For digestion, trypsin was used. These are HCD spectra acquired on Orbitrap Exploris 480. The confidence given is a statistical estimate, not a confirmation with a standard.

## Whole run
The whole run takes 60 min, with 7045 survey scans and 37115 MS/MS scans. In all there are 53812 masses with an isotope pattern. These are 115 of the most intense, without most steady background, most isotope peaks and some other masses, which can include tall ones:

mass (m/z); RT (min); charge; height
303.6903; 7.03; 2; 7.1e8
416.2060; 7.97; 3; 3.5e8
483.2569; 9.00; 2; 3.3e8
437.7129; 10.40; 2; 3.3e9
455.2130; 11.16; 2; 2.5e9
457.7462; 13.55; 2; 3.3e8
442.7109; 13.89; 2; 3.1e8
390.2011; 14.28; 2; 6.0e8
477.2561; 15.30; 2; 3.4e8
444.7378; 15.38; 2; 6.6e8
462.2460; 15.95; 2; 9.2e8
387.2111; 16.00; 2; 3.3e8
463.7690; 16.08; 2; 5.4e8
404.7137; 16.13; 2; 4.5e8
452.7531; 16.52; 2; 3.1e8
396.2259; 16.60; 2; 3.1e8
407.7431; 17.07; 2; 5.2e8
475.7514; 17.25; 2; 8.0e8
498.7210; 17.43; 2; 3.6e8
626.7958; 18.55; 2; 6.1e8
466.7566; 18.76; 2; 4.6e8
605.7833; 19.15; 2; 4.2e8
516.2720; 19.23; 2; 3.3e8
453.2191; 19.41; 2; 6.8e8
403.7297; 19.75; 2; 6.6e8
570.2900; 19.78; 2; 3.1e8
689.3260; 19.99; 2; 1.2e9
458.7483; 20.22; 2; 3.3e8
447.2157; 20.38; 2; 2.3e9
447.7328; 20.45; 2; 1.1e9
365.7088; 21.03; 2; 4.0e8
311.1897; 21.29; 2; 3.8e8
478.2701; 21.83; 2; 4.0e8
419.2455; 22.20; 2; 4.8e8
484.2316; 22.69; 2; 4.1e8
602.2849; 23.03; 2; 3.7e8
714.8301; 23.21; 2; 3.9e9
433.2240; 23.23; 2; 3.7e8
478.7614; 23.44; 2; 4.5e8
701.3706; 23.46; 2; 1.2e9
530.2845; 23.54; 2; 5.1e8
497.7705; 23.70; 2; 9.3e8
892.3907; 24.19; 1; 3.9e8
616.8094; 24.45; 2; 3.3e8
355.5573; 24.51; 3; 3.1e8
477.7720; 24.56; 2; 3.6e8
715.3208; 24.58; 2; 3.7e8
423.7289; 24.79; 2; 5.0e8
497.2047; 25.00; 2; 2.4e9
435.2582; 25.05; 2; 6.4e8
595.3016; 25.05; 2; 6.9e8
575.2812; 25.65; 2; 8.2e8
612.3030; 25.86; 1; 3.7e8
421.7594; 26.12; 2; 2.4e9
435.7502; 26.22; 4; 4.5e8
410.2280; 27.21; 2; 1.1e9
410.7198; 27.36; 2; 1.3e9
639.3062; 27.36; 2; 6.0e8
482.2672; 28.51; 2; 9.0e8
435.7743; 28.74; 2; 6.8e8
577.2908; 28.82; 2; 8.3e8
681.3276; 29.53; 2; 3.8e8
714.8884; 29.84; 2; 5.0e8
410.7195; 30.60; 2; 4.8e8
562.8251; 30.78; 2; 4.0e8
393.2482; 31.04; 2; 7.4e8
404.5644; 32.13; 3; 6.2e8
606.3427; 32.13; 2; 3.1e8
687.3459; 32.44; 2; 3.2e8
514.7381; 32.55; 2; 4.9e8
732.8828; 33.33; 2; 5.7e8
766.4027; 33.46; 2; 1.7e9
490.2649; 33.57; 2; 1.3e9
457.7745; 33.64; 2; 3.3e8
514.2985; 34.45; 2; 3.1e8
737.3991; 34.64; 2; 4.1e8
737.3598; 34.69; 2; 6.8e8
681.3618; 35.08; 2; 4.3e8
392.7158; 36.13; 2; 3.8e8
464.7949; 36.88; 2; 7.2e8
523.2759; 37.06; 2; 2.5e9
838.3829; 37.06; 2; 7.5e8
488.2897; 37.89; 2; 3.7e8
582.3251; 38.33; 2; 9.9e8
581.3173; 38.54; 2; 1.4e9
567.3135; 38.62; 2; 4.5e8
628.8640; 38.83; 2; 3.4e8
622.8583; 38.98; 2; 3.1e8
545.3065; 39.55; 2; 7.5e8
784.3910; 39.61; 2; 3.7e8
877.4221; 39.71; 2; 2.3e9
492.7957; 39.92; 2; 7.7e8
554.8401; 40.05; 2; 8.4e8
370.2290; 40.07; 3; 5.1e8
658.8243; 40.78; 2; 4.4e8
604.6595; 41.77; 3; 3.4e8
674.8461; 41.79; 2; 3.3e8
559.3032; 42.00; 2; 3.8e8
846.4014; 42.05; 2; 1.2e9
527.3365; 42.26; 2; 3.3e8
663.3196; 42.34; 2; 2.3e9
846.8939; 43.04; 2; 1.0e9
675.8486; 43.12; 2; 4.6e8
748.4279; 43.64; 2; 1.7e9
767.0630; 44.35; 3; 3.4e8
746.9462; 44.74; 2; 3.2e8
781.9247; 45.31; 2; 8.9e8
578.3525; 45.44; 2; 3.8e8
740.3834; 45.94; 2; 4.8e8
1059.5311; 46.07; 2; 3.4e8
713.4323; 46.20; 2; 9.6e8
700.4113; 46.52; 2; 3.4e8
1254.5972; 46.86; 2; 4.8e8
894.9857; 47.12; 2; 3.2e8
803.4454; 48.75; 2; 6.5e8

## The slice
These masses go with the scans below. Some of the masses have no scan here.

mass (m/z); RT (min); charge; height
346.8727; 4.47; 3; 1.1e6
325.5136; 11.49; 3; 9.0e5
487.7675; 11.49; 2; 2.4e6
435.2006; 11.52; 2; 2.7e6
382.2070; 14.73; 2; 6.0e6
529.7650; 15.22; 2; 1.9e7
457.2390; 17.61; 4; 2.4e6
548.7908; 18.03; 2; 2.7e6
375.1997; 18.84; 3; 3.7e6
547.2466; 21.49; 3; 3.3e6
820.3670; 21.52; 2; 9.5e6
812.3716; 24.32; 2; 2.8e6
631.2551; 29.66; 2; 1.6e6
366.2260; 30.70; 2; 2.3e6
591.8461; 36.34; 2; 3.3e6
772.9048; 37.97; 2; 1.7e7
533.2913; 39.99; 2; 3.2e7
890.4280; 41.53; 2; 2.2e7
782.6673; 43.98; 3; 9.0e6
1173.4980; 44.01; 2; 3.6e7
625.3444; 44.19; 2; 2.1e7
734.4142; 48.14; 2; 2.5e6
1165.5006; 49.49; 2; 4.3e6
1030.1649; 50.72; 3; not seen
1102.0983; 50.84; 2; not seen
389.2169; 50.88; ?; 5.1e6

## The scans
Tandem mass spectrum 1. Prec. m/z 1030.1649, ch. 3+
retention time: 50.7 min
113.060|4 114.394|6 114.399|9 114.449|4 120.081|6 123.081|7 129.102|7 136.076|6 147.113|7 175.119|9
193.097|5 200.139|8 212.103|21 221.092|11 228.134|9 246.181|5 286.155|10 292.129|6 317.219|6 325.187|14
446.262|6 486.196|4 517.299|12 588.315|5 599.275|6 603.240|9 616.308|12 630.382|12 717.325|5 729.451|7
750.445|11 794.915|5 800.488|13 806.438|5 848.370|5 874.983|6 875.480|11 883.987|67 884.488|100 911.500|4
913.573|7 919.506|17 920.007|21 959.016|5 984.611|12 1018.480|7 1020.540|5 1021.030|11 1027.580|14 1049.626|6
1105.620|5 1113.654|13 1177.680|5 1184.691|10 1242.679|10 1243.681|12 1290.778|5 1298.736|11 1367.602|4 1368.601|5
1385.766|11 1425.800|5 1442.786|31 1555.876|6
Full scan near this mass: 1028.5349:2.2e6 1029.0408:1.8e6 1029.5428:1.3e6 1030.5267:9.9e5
Rank 1: none found

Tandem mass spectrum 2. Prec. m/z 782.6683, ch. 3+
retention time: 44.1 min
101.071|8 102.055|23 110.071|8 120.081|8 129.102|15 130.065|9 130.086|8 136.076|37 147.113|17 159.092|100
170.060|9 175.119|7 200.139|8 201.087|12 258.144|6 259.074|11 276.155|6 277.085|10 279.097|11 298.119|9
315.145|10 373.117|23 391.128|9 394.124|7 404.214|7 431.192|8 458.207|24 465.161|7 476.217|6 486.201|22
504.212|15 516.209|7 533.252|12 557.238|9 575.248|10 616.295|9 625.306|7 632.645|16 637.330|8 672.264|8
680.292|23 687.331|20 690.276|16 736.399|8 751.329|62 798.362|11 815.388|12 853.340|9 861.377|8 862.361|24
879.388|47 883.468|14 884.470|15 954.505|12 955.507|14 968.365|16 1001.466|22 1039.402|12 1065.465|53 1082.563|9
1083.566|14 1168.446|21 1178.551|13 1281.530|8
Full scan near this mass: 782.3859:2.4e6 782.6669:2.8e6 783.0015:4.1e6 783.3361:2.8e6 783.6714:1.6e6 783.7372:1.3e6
Rank 1: EM(ox)NIADYDAELWQAM(ox)EQEK (0.99)
What each peak is: W immonium 159.092, y6 751.329, y8 1065.465, y7 879.388, Y immonium 136.076, y7-NH3 862.361, a1 102.055, b3-H2O 373.117, y5 680.292, b4-H2O 486.201, y8-CH4SO 1001.466, b10 1168.446, y6-CH4SO 687.331, y1 147.113, b8 968.365, b6 690.276, y1-H2O 129.102, b4 504.212, y9 1178.551, y7-CH4SO 815.388, internal AE 201.087, y4 533.252, b9 1039.402, b2-H2O 259.074, internal DY 279.097, b5 575.248, internal WQ 315.145, b2 277.085, y5-CH4SO 616.295, b3 391.128, b5-H2O 557.238, b7 853.340, y1-NH3 130.086, b6-H2O 672.264, y7-H2O 861.377, y7-H2O^2+ 431.192, Q immonium 101.071, b11 1281.530, internal ADYD 465.161, y3 404.214, internal DYD 394.124, a4 476.217, y2-H2O 258.144, y2 276.155

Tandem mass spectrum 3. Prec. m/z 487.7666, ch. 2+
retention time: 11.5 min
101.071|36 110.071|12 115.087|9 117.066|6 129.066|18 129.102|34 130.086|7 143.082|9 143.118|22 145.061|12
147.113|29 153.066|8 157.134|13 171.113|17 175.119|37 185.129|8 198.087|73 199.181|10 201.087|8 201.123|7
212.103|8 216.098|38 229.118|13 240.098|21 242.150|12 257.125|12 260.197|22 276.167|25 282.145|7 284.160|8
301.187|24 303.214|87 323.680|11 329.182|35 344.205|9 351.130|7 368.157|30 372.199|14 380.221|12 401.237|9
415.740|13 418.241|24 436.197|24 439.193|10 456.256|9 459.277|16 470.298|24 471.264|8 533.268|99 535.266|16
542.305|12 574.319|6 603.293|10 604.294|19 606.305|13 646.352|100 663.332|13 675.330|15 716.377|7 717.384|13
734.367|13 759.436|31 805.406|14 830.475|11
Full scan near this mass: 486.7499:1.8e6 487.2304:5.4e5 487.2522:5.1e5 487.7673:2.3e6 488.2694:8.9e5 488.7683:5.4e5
Rank 1: GSALIN(deam)DKR (0.99)
What each peak is: y5 646.352, y4 533.268, y2 303.214, b3-H2O 198.087, b3 216.098, y1 175.119, b4 329.182, y6 759.436, a4 301.187, y3 418.241, internal IN(deam) 229.118, internal AL-CO 157.134, y7^2+ 415.740, y6^2+ 380.221, b2 145.061, y7 830.475, y5^2+ 323.680, internal AL 185.129, internal IN(deam)-CO 201.123, a2 117.066

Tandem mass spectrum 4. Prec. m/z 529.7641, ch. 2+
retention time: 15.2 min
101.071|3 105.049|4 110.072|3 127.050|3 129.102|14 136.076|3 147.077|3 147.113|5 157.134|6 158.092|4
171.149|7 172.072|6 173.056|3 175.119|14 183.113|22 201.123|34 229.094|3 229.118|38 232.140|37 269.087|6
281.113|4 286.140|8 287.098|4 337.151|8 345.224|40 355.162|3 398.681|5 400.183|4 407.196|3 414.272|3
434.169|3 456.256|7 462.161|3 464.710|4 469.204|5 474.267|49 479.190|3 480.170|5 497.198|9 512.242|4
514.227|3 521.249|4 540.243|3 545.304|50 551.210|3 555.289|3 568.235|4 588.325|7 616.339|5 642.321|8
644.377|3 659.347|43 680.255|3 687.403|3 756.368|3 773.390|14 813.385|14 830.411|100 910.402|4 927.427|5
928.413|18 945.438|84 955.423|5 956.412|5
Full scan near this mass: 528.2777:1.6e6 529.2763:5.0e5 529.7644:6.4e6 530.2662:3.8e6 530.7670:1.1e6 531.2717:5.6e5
Rank 1: LDGNNAELGR (0.99)
What each peak is: y8 830.411, y9 945.438, y5 545.304, y4 474.267, y6 659.347, y3 345.224, b2 229.118, y2 232.140, a2 201.123, y9-NH3 928.413, y7 773.390, y1 175.119, y8-NH3 813.385, b5-NH3 497.198, y6-NH3 642.321, b3 286.140, y4-H2O 456.256, internal GN 172.072, y9-H2O 927.427, b6-NH3 568.235, y1-NH3 158.092, b4 400.183, y9-NH3^2+ 464.710, internal DGN 287.098, prec-NH3^2+ 521.249, y7-NH3 756.368, internal NN 229.094, y8-NH3^2+ 407.196, internal DG 173.056, b5 514.227

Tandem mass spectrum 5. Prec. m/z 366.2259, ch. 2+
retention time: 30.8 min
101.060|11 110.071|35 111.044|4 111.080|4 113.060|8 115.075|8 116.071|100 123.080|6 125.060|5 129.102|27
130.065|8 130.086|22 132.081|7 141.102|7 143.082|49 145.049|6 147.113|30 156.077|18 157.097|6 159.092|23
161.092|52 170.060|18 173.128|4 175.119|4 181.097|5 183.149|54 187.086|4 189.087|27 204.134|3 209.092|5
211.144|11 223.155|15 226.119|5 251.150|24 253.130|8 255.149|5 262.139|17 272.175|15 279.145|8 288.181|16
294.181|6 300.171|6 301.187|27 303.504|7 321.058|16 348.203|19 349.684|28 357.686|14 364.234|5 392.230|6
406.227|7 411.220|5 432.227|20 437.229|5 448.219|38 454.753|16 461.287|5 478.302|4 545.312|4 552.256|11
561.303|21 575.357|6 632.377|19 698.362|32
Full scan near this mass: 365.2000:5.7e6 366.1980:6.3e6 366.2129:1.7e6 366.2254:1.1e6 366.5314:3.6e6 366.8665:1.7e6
Rank 1: VGPALFK (0.75); or another sequence or form (0.25)
What each peak is: y1 147.113, a2 129.102, y1-NH3 130.086, y6 632.377, y5^2+ 288.181, y5 575.357, b2 157.097, y2 294.181, y4 478.302

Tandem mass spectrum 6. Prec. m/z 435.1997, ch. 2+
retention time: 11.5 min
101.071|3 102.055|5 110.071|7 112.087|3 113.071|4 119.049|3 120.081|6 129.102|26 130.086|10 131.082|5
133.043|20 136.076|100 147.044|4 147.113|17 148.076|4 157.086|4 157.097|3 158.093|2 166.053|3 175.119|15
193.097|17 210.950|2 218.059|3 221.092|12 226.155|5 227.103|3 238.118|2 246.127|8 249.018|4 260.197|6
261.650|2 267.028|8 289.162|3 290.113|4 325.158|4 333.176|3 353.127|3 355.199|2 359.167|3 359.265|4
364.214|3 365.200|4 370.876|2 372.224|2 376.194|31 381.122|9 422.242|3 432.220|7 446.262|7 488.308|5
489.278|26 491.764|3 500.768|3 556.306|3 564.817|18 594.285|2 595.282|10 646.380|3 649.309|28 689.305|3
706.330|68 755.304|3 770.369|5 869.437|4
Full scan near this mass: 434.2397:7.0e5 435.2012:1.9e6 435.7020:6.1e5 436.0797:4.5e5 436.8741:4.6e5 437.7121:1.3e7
Rank 1: no peptide assigned

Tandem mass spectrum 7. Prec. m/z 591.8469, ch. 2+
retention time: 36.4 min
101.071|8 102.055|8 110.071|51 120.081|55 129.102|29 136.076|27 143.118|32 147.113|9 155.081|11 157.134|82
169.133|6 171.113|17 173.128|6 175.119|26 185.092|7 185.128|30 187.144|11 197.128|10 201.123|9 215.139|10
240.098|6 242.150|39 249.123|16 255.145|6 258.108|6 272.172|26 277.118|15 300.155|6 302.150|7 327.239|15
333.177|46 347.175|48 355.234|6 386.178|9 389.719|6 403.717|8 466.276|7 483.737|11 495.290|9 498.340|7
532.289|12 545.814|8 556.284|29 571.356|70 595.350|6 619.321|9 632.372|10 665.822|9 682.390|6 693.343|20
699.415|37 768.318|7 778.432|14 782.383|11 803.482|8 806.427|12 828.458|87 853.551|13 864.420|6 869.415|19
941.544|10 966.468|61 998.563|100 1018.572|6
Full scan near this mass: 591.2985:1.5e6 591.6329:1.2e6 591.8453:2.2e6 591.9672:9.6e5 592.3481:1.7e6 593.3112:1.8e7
Rank 1: AIGIEQPSLVR (0.99)
What each peak is: y9 998.563, y7 828.458, a2 157.134, y5 571.356, b3 242.150, y6 699.415, b2 185.128, y1 175.119, a4 327.239, y8 941.544, E immonium 102.055, Q immonium 101.071, y6-NH3 682.390, internal GIE 300.155, b4 355.234

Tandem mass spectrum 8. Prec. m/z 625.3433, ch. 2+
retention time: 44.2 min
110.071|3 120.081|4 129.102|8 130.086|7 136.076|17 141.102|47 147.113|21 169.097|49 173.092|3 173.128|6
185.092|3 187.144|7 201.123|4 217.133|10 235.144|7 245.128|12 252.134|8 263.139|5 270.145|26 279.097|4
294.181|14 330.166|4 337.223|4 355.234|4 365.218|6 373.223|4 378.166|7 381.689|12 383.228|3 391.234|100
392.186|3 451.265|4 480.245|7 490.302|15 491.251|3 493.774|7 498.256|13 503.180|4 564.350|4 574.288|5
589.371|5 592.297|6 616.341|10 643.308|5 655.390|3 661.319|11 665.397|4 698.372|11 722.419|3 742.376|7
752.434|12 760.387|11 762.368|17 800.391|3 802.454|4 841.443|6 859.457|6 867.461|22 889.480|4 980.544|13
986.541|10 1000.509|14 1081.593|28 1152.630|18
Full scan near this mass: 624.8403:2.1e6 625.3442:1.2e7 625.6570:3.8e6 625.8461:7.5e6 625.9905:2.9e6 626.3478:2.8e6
Rank 1: no peptide assigned

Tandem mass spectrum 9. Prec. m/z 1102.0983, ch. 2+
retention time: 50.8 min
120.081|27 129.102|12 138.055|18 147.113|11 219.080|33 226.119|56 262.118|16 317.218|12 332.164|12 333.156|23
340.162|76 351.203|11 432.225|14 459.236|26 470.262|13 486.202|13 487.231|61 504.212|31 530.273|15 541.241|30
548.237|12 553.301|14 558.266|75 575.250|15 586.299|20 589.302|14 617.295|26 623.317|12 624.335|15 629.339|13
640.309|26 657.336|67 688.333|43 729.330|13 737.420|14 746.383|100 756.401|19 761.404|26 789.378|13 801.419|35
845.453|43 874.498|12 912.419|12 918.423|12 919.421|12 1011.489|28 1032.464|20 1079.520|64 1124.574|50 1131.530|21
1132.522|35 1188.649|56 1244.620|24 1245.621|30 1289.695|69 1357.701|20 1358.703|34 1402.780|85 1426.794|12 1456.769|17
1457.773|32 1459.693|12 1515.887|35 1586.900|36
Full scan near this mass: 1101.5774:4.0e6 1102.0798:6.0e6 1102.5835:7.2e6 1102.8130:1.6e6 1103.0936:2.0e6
Rank 1: AM(ox)LGDIAILTGGTVISEEVGLK (0.99)
What each peak is: y14 1402.780, y13 1289.695, y12 1188.649, b7 688.333, y16 1586.900, b8 801.419, b2 219.080, b5 504.212, y7 761.404, b6 617.295, b7-CH4SO 624.335, b8-CH4SO 737.420, a6 589.302, b6-CH4SO 553.301, b5-H2O 486.202, b3 332.164, y3 317.218, y1-H2O 129.102, y1 147.113

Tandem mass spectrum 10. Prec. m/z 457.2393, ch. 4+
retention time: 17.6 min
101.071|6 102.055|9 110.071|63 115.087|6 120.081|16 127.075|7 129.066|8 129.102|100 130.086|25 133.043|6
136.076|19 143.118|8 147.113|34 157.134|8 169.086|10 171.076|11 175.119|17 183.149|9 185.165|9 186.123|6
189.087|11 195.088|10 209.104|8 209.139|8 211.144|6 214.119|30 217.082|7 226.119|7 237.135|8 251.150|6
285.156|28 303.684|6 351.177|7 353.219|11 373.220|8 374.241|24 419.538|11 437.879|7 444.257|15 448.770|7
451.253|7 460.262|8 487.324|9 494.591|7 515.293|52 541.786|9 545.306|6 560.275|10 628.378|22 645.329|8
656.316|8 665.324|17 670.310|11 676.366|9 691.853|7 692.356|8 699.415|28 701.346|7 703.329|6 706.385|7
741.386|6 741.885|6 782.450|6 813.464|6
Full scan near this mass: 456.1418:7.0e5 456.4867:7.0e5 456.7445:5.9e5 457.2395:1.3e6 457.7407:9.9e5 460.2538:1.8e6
Rank 1: TDKVYYHHTGHIGGIK (0.99)
What each peak is: y1-H2O 129.102, H immonium 110.071, y1 147.113, y1-NH3 130.086, y4 374.241, Y immonium 136.076, b11^2+ 670.310, a2 189.087, y5 487.324, y12^2+ iso1 692.356, y9^2+ 460.262, y12^2+ 691.853, y13^3+ 494.591, y9-H2O^2+ 451.253, b2 217.082, y13^2+ iso1 741.885, y8 782.450, y13^2+ 741.386

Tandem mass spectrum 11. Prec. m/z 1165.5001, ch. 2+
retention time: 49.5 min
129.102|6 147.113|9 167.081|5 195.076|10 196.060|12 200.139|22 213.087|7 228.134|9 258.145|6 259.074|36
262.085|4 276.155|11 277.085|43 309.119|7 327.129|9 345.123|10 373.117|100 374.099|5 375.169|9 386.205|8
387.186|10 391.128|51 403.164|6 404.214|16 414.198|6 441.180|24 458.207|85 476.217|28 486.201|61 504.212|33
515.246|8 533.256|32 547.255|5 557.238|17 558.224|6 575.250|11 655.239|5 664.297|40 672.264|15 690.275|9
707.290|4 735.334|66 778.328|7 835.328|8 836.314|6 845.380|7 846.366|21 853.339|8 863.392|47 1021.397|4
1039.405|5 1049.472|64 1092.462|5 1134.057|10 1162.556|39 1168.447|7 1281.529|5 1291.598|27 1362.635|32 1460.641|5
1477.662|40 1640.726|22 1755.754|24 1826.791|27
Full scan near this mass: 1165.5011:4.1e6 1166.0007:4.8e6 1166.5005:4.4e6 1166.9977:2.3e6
Compared with scan 2, this peptide measures about 16.00 Da lighter. Shared peaks include scan 2's b7, b9, b10, b11, y1, y2, y3 and y4. Moved by the same mass: scan 2's y5 to 664.297, y6 to 735.334, y7 to 863.392, y8 to 1049.472, y9 to 1162.556.
Rank 1: EM(ox)NIADYDAELWQAMEQEK (0.99)
What each peak is: b3-H2O 373.117, y6 735.334, y8 1049.472, b4-H2O 486.201, b3 391.128, y7 863.392, b2 277.085, y5 664.297, y12 1477.662, y9 1162.556, b2-H2O 259.074, b4 504.212, y11 1362.635, y4 533.256, a4 476.217, y10 1291.598, y15 1826.791, y14 1755.754, y13 1640.726, internal NI-CO 200.139, y7-NH3 846.366, b5-H2O 557.238, y3 404.214, b6-H2O 672.264, b5 575.250, y2 276.155, y3-NH3 387.186, internal M(ox)NI 375.169, b3-CH4SO 327.129, b6 690.275, y1 147.113, internal NI 228.134, y3-H2O 386.205, b7-H2O 835.328, b7 853.339, y4-H2O 515.246, b2-CH4SO 213.087, b10 1168.447, y7-H2O 845.380, b7-NH3 836.314, internal NIAD 414.198, b5-NH3 558.224, y2-H2O 258.145, y1-H2O 129.102, y18-NH3^2+ 1092.462, b11 1281.529, b3-NH3 374.099, b9 1039.405, y12-NH3 1460.641, a5 547.255, internal M(ox)N 262.085, b9-H2O 1021.397

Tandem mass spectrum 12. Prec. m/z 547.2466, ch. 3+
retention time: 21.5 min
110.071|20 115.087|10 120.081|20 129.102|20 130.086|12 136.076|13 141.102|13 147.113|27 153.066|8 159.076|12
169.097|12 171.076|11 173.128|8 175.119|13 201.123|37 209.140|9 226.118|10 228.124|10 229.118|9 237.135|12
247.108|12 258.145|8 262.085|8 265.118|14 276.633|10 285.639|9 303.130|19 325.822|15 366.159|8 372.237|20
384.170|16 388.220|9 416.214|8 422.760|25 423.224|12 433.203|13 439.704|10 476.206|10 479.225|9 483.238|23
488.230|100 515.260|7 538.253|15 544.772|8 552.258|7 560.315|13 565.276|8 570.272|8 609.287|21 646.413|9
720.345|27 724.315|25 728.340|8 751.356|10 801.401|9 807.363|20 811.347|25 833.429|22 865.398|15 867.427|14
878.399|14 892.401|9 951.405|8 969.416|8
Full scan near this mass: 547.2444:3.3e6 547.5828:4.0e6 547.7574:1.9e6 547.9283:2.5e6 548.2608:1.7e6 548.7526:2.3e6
Rank 1: HVM(ox)VSTGTSDADFEK (0.99)
What each peak is: y1 147.113, y7 811.347, y6 724.315, b4 483.238, y5 609.287, H immonium 110.071, F immonium 120.081, y1-H2O 129.102, b3 384.170, y4 538.253, b2 237.135, y1-NH3 130.086, y3 423.224, b5-H2O^2+ 276.633, y9-H2O^2+ 476.206, a2 209.140, b5^2+ 285.639, b7 728.340, y9-H2O 951.405, b5 570.272, b3-H2O 366.159, y9 969.416, y2-H2O 258.145, b5-H2O 552.258

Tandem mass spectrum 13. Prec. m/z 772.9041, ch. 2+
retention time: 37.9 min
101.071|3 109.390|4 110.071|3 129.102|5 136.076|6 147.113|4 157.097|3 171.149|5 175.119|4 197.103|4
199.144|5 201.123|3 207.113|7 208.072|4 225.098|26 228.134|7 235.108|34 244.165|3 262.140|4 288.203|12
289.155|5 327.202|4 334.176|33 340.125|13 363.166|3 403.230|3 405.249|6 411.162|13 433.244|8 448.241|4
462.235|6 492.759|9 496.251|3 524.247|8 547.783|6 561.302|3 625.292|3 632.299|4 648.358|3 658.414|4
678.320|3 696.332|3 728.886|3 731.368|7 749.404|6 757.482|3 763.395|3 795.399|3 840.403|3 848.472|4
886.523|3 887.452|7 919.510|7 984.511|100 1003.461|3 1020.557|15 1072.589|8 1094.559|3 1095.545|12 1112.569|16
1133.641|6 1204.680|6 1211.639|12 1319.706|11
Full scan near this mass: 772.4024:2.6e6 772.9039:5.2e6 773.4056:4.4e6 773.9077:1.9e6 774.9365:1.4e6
Rank 1: YAVVQPGVVNDDLR (0.99)
What each peak is: y9 984.511, b2 235.108, b3 334.176, y10 1112.569, y11 1211.639, y2 288.203, y10-NH3 1095.545, y9^2+ 492.759, b4 433.244, y6 731.368, internal VQ 228.134, a2 207.113, y8 887.452, a4 405.249, Y immonium 136.076, y10-H2O^2+ 547.783, internal VV-CO 171.149, internal GV-CO 129.102, internal VV 199.144, y1 175.119, y5 632.299, internal VVQ 327.202, internal GV 157.097, y3 403.230, y10-H2O 1094.559, Q immonium 101.071, b5 561.302
Probably mixed in: SHDALTAVTSLSVDK (2+), giving y1 147.113, b2 225.098, y2 262.140, b3 340.125, b4 411.162, y4 448.241, b5 524.247, b6 625.292, y6 648.358, b7 696.332, y7 749.404, b8 795.399, y8 848.472, y9 919.510, y10 1020.557, y11 1133.641, y12 1204.680, y13 1319.706

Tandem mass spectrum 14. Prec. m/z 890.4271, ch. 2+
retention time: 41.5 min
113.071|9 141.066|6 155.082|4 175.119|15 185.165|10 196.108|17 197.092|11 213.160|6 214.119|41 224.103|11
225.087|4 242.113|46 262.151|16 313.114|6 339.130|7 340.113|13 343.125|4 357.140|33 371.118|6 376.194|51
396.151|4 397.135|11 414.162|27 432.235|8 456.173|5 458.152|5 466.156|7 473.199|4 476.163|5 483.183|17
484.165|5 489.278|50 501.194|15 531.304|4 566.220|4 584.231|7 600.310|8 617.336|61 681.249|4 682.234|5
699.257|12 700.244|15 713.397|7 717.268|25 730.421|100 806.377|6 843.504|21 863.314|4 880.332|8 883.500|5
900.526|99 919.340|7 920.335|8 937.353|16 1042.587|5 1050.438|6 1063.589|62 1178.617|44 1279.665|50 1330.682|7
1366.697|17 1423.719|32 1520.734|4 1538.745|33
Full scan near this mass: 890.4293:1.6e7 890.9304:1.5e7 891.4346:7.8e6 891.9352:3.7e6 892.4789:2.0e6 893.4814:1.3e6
Rank 1: (+26)-NTDGSTDYGILQINSR (0.45); or another sequence or form (0.55)
What each peak is: y6 730.421, y8 900.526, y9 1063.589, y5 617.336, y3 376.194, y4 489.278, y11 1279.665, b2 242.113, y10 1178.617, a2 214.119, b3 357.140, y14 1538.745, y13 1423.719, b4 414.162, b7 717.268, y7 843.504, b5-H2O 483.183, y12 1366.697, b9 937.353, y2 262.151, b5 501.194, b7-NH3 700.244, y1 175.119, b3-NH3 340.113, b7-H2O 699.257, b4-NH3 397.135, b2-H2O 224.103, a1 113.071, b9-NH3 920.335, b8 880.332, y5-NH3 600.310, y6-NH3 713.397, b3-H2O 339.130, b6-H2O 584.231, b9-H2O 919.340, b1 141.066, b10 1050.438, y8-NH3 883.500, b5-NH3 484.165, a5 473.199, b2-NH3 225.087, b4-H2O 396.151, y14-H2O 1520.734

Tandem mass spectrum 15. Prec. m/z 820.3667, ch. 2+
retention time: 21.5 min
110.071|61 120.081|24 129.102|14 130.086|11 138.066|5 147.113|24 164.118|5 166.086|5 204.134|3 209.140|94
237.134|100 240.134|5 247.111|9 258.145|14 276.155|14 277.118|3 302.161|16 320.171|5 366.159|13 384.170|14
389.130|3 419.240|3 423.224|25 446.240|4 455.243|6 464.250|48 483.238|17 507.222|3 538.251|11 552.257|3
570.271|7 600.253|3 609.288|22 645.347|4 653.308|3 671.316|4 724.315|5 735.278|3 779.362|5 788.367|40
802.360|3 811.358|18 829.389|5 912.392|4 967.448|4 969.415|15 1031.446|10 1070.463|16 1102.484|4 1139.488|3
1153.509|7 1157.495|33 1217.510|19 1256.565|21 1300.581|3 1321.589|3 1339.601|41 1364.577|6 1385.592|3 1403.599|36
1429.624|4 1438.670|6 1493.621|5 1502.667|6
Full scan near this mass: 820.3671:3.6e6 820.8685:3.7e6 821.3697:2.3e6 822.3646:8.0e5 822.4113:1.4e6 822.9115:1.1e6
The same neutral mass as scan 12, in a different charge state and at about the same time. Recurring here: scan 12's b4, b5, y1, y3, y4, y5, y6 and y9.
Rank 1: HVM(ox)VSTGTSDADFEK (0.99)
What each peak is: b2 237.134, a2 209.140, H immonium 110.071, y13-CH4SO 1339.601, prec-CH4SO^2+ 788.367, y13 1403.599, y11 1157.495, y3 423.224, y1 147.113, F immonium 120.081, y5 609.288, y12 1256.565, b12 1217.510, b4 483.238, y10 1070.463, y9 969.415, y2-H2O 258.145, y2 276.155, b3 384.170, y1-H2O 129.102, b3-H2O 366.159, y1-NH3 130.086, y4 538.251, b10 1031.446, internal VM(ox) 247.111, b5 570.271, b12-CH4SO 1153.509, a4 455.243, y14 1502.667, y14-CH4SO 1438.670, b13 1364.577, b14 1493.621, y6 724.315, b3-CH4SO 320.171, b8 829.389, b10-CH4SO 967.448, y8 912.392, b14-CH4SO 1429.624, b11 1102.484, b6 671.316, y11-H2O 1139.488, b13-CH4SO 1300.581, b6-H2O 653.308, b12-H2O^2+ 600.253, y13-H2O 1385.592, b4-CH4SO 419.240, b5-H2O 552.257, internal SDAD 389.130, b10-H2O^2+ 507.222, internal FE 277.118

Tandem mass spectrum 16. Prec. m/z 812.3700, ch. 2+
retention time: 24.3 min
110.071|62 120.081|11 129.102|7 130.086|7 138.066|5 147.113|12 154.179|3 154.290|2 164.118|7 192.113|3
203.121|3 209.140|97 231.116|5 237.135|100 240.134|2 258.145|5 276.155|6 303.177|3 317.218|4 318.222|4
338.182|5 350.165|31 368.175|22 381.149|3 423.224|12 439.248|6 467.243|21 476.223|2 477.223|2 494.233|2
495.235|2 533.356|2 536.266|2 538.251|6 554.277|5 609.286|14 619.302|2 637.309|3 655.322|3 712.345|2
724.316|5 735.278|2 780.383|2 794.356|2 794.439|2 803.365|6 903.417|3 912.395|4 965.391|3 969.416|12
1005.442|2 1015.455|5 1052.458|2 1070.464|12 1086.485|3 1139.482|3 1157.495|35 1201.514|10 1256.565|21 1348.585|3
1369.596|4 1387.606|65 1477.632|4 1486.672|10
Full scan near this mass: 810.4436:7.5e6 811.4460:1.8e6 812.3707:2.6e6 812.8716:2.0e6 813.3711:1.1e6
Against scan 12, this peptide measures about 15.99 Da lighter. Shared peaks include scan 12's b2, y1, y3, y4, y5, y6 and y9. Shifted by that mass: that scan's b3 to 368.175, b4 to 467.243, b5 to 554.277, b7 to 712.345.
Rank 1: HVMVSTGTSDADFEK (0.99)
What each peak is: b2 237.135, a2 209.140, y13 1387.606, H immonium 110.071, y11 1157.495, b3-H2O 350.165, b3 368.175, b4 467.243, y12 1256.565, y5 609.286, y1 147.113, y10 1070.464, y9 969.416, y3 423.224, F immonium 120.081, y14 1486.672, b12 1201.514, y1-H2O 129.102, y1-NH3 130.086, prec-H2O^2+ 803.365, y2 276.155, y4 538.251, a4 439.248, y2-H2O 258.145, b10 1015.455, b5 554.277, internal VM 231.116, y6 724.316, y13-H2O 1369.596, y8 912.395, b14 1477.632, b13 1348.585, internal VM-CO 203.121, b11 1086.485, b6 655.322, y11-H2O 1139.482, b6-H2O 637.309, b5-H2O 536.266, b7 712.345, y10-H2O 1052.458

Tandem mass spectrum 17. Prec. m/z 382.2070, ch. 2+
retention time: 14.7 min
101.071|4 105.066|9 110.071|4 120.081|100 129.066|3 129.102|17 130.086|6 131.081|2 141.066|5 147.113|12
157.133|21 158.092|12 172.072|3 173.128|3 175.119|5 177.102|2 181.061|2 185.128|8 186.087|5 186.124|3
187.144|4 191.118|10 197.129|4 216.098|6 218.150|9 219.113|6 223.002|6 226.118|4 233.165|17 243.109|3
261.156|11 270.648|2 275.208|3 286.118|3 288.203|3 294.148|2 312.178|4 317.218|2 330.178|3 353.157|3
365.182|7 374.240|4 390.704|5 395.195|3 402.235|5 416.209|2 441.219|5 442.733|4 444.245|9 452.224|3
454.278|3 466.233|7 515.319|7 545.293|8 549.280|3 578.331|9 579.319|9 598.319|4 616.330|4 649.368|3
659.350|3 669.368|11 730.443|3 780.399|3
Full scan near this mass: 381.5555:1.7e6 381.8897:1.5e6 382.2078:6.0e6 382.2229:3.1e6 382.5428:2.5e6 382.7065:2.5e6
Rank 1: NAGFINK (0.99)
What each peak is: F immonium 120.081, y1-H2O 129.102, a2 158.092, y1 147.113, y2 261.156, y5 578.331, y1-NH3 130.086, b2 186.087, y3 374.240, b3 243.109, y6 649.368

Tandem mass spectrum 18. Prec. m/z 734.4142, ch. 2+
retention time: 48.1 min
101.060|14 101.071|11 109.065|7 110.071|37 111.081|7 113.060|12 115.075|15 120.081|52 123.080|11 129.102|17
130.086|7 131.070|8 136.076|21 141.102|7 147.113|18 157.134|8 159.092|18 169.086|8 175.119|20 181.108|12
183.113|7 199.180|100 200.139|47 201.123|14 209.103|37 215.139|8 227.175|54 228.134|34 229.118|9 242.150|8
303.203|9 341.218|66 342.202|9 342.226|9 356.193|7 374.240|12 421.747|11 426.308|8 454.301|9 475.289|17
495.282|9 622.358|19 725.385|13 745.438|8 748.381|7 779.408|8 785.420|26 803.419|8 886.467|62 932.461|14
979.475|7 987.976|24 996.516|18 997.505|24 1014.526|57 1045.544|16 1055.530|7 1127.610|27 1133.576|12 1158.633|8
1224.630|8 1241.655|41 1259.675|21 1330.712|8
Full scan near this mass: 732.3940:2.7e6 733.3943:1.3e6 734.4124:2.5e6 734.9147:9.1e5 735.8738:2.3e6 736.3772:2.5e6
Rank 1: LLNLQTYFTAGVK (0.99)
What each peak is: a2 199.180, b3 341.218, y8 886.467, y9 1014.526, b2 227.175, F immonium 120.081, internal LN-CO 200.139, y11 1241.655, internal LN 228.134, y10 1127.610, y7 785.420, y9-NH3 997.505, Y immonium 136.076, y6 622.358, y9-H2O 996.516, y1 147.113, y1-H2O 129.102, y5 475.289, y4 374.240, Q immonium 101.071, y3 303.203, b4 454.301, internal LQ 242.150, a4 426.308, y11-NH3 1224.630, internal NLQ 356.193, y1-NH3 130.086

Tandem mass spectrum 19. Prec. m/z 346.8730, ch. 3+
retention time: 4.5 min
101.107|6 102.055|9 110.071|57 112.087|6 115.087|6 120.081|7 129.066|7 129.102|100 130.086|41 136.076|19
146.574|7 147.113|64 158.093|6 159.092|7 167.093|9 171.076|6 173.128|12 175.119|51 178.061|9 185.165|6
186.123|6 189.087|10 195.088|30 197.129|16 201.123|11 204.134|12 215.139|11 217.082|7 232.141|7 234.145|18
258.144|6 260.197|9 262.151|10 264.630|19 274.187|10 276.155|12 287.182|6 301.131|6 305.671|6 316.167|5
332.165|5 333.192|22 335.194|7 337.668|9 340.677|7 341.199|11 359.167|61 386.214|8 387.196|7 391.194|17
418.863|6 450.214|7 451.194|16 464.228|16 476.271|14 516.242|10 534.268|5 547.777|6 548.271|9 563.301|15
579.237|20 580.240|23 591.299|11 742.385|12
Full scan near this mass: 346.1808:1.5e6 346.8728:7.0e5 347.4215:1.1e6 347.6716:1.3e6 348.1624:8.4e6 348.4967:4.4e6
Rank 1: KNQAHTVIK (0.90)
What each peak is: y1-H2O 129.102, y1 147.113, H immonium 110.071, y1-NH3 130.086, prec-NH3^3+ 341.199, y2 260.197, b6^2+ 340.677, a1 101.107, b6-NH3^2+ 332.165

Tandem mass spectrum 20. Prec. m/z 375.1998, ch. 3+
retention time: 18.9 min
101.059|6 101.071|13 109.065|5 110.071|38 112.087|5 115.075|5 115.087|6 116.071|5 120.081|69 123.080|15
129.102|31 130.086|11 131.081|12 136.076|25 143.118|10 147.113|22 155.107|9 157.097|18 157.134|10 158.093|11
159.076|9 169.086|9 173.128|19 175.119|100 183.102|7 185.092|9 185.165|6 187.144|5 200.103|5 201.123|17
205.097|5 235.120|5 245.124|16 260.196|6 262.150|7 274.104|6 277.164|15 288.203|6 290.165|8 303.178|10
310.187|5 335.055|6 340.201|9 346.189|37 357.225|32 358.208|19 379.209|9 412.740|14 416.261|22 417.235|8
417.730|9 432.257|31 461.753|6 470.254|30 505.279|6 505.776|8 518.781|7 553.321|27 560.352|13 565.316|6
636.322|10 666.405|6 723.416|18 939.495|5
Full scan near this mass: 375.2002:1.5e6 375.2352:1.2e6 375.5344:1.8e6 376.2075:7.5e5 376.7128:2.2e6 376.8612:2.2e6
Rank 1: SPDGTIHLQR (0.99)
What each peak is: y1 175.119, H immonium 110.071, y9^3+ 346.189, y8^2+ 470.254, y4 553.321, y3 416.261, a2 157.097, y4^2+ 277.164, y7^2+ 412.740, Q immonium 101.071, y1-NH3 158.093, y2 303.178, internal HLQ 379.209, b2 185.092, y9^2+ 518.781, internal DGT 274.104, y5 666.405, R-NH3 immonium 112.087, y8 939.495

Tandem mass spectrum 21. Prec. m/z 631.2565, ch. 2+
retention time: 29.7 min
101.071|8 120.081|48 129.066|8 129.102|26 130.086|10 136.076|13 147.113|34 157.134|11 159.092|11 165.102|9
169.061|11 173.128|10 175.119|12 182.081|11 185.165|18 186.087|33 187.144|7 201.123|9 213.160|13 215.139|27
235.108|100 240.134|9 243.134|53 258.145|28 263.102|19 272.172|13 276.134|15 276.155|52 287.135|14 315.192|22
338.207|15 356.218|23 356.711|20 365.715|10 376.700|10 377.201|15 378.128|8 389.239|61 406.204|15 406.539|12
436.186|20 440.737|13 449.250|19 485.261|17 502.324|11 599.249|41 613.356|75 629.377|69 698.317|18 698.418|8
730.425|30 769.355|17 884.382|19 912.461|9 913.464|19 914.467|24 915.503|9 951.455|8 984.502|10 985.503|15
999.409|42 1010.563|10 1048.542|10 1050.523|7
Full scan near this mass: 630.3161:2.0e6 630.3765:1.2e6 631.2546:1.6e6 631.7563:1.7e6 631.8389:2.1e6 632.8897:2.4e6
Rank 1: DFDDAVYC(cam)EK (0.99)
What each peak is: a2 235.108, y2 276.155, F immonium 120.081, y8 999.409, y4 599.249, y1 147.113, y2-H2O 258.145, y1-H2O 129.102, y3 436.186, b2 263.102, y7 884.382, y5 698.317, y6 769.355, Y immonium 136.076, y1-NH3 130.086, b3 378.128

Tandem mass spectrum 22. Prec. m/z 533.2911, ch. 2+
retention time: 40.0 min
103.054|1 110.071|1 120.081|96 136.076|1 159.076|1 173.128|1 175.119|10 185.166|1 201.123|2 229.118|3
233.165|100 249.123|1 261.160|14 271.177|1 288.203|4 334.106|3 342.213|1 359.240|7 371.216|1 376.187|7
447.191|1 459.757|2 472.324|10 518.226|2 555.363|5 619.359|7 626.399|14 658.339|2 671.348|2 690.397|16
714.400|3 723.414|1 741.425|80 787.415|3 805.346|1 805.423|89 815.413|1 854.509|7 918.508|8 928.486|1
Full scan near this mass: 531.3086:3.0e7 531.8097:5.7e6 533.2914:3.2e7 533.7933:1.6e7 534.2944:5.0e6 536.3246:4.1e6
Rank 1: FIDAM(ox)LAIR (0.99)
What each peak is: a2 233.165, F immonium 120.081, y7 805.423, y7-CH4SO 741.425, y6 690.397, y6-CH4SO 626.399, b2 261.160, y1 175.119, y4 472.324, y8 918.508, y3 359.240, y5 619.359, b3 376.187, y8-CH4SO 854.509, y5-CH4SO 555.363, y2 288.203, internal ID 229.118, y7-H2O 787.415, internal DAM(ox) 334.106, internal ID-CO 201.123, y8^2+ 459.757, internal IDAM(ox) 447.191, y2-NH3 271.177, y3-NH3 342.213

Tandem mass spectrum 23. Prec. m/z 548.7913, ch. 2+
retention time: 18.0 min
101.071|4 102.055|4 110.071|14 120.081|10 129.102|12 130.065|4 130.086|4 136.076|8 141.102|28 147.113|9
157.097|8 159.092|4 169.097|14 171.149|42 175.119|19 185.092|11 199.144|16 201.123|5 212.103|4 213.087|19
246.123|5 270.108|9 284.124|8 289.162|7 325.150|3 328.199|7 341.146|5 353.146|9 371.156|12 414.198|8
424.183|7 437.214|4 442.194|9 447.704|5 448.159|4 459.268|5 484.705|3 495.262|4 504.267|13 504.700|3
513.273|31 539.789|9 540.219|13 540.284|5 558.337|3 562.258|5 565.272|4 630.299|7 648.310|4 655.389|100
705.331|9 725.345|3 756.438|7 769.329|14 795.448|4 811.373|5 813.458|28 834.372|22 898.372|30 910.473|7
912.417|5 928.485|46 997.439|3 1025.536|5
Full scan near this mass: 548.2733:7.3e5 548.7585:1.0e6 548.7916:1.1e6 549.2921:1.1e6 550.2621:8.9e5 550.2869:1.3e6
Rank 1: APDGTPVNAVR (0.99)
What each peak is: y6 655.389, y9 928.485, y10^2+ 513.273, y8 813.458, a2 141.102, y1 175.119, internal PD 213.087, b2 169.097, y10-H2O^2+ 504.267, internal PDGT 371.156, internal PD-CO 185.092, prec-H2O^2+ 539.789, internal PDG 270.108, b5 442.194, b3 284.124, a5 414.198, y7 756.438, b5-H2O 424.183, y6^2+ 328.199, y9-H2O 910.473, b4 341.146, prec-NH3^2+ 540.284, y4 459.268, y10 1025.536, y8-H2O 795.448, y5 558.337

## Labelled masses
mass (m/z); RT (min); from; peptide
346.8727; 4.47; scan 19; KNQAHTVIK
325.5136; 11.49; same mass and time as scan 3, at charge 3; GSALIN(deam)DKR
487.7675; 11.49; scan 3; GSALIN(deam)DKR
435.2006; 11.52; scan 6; unknown
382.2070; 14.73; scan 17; NAGFINK
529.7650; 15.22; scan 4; LDGNNAELGR
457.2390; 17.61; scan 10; TDKVYYHHTGHIGGIK
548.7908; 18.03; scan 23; APDGTPVNAVR
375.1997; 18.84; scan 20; SPDGTIHLQR
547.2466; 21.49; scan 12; HVM(ox)VSTGTSDADFEK
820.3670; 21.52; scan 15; HVM(ox)VSTGTSDADFEK
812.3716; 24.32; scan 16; HVMVSTGTSDADFEK
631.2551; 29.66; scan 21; DFDDAVYC(cam)EK
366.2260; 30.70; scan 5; VGPALFK (uncertain)
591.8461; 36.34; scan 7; AIGIEQPSLVR
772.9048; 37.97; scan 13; YAVVQPGVVNDDLR
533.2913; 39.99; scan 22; FIDAM(ox)LAIR
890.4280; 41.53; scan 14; (+26)-NTDGSTDYGILQINSR (only a guess)
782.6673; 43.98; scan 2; EM(ox)NIADYDAELWQAM(ox)EQEK
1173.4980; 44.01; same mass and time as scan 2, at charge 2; EM(ox)NIADYDAELWQAM(ox)EQEK
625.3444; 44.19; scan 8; unknown
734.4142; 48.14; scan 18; LLNLQTYFTAGVK
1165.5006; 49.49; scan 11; EM(ox)NIADYDAELWQAMEQEK
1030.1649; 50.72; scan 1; unknown
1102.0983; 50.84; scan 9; AM(ox)LGDIAILTGGTVISEEVGLK
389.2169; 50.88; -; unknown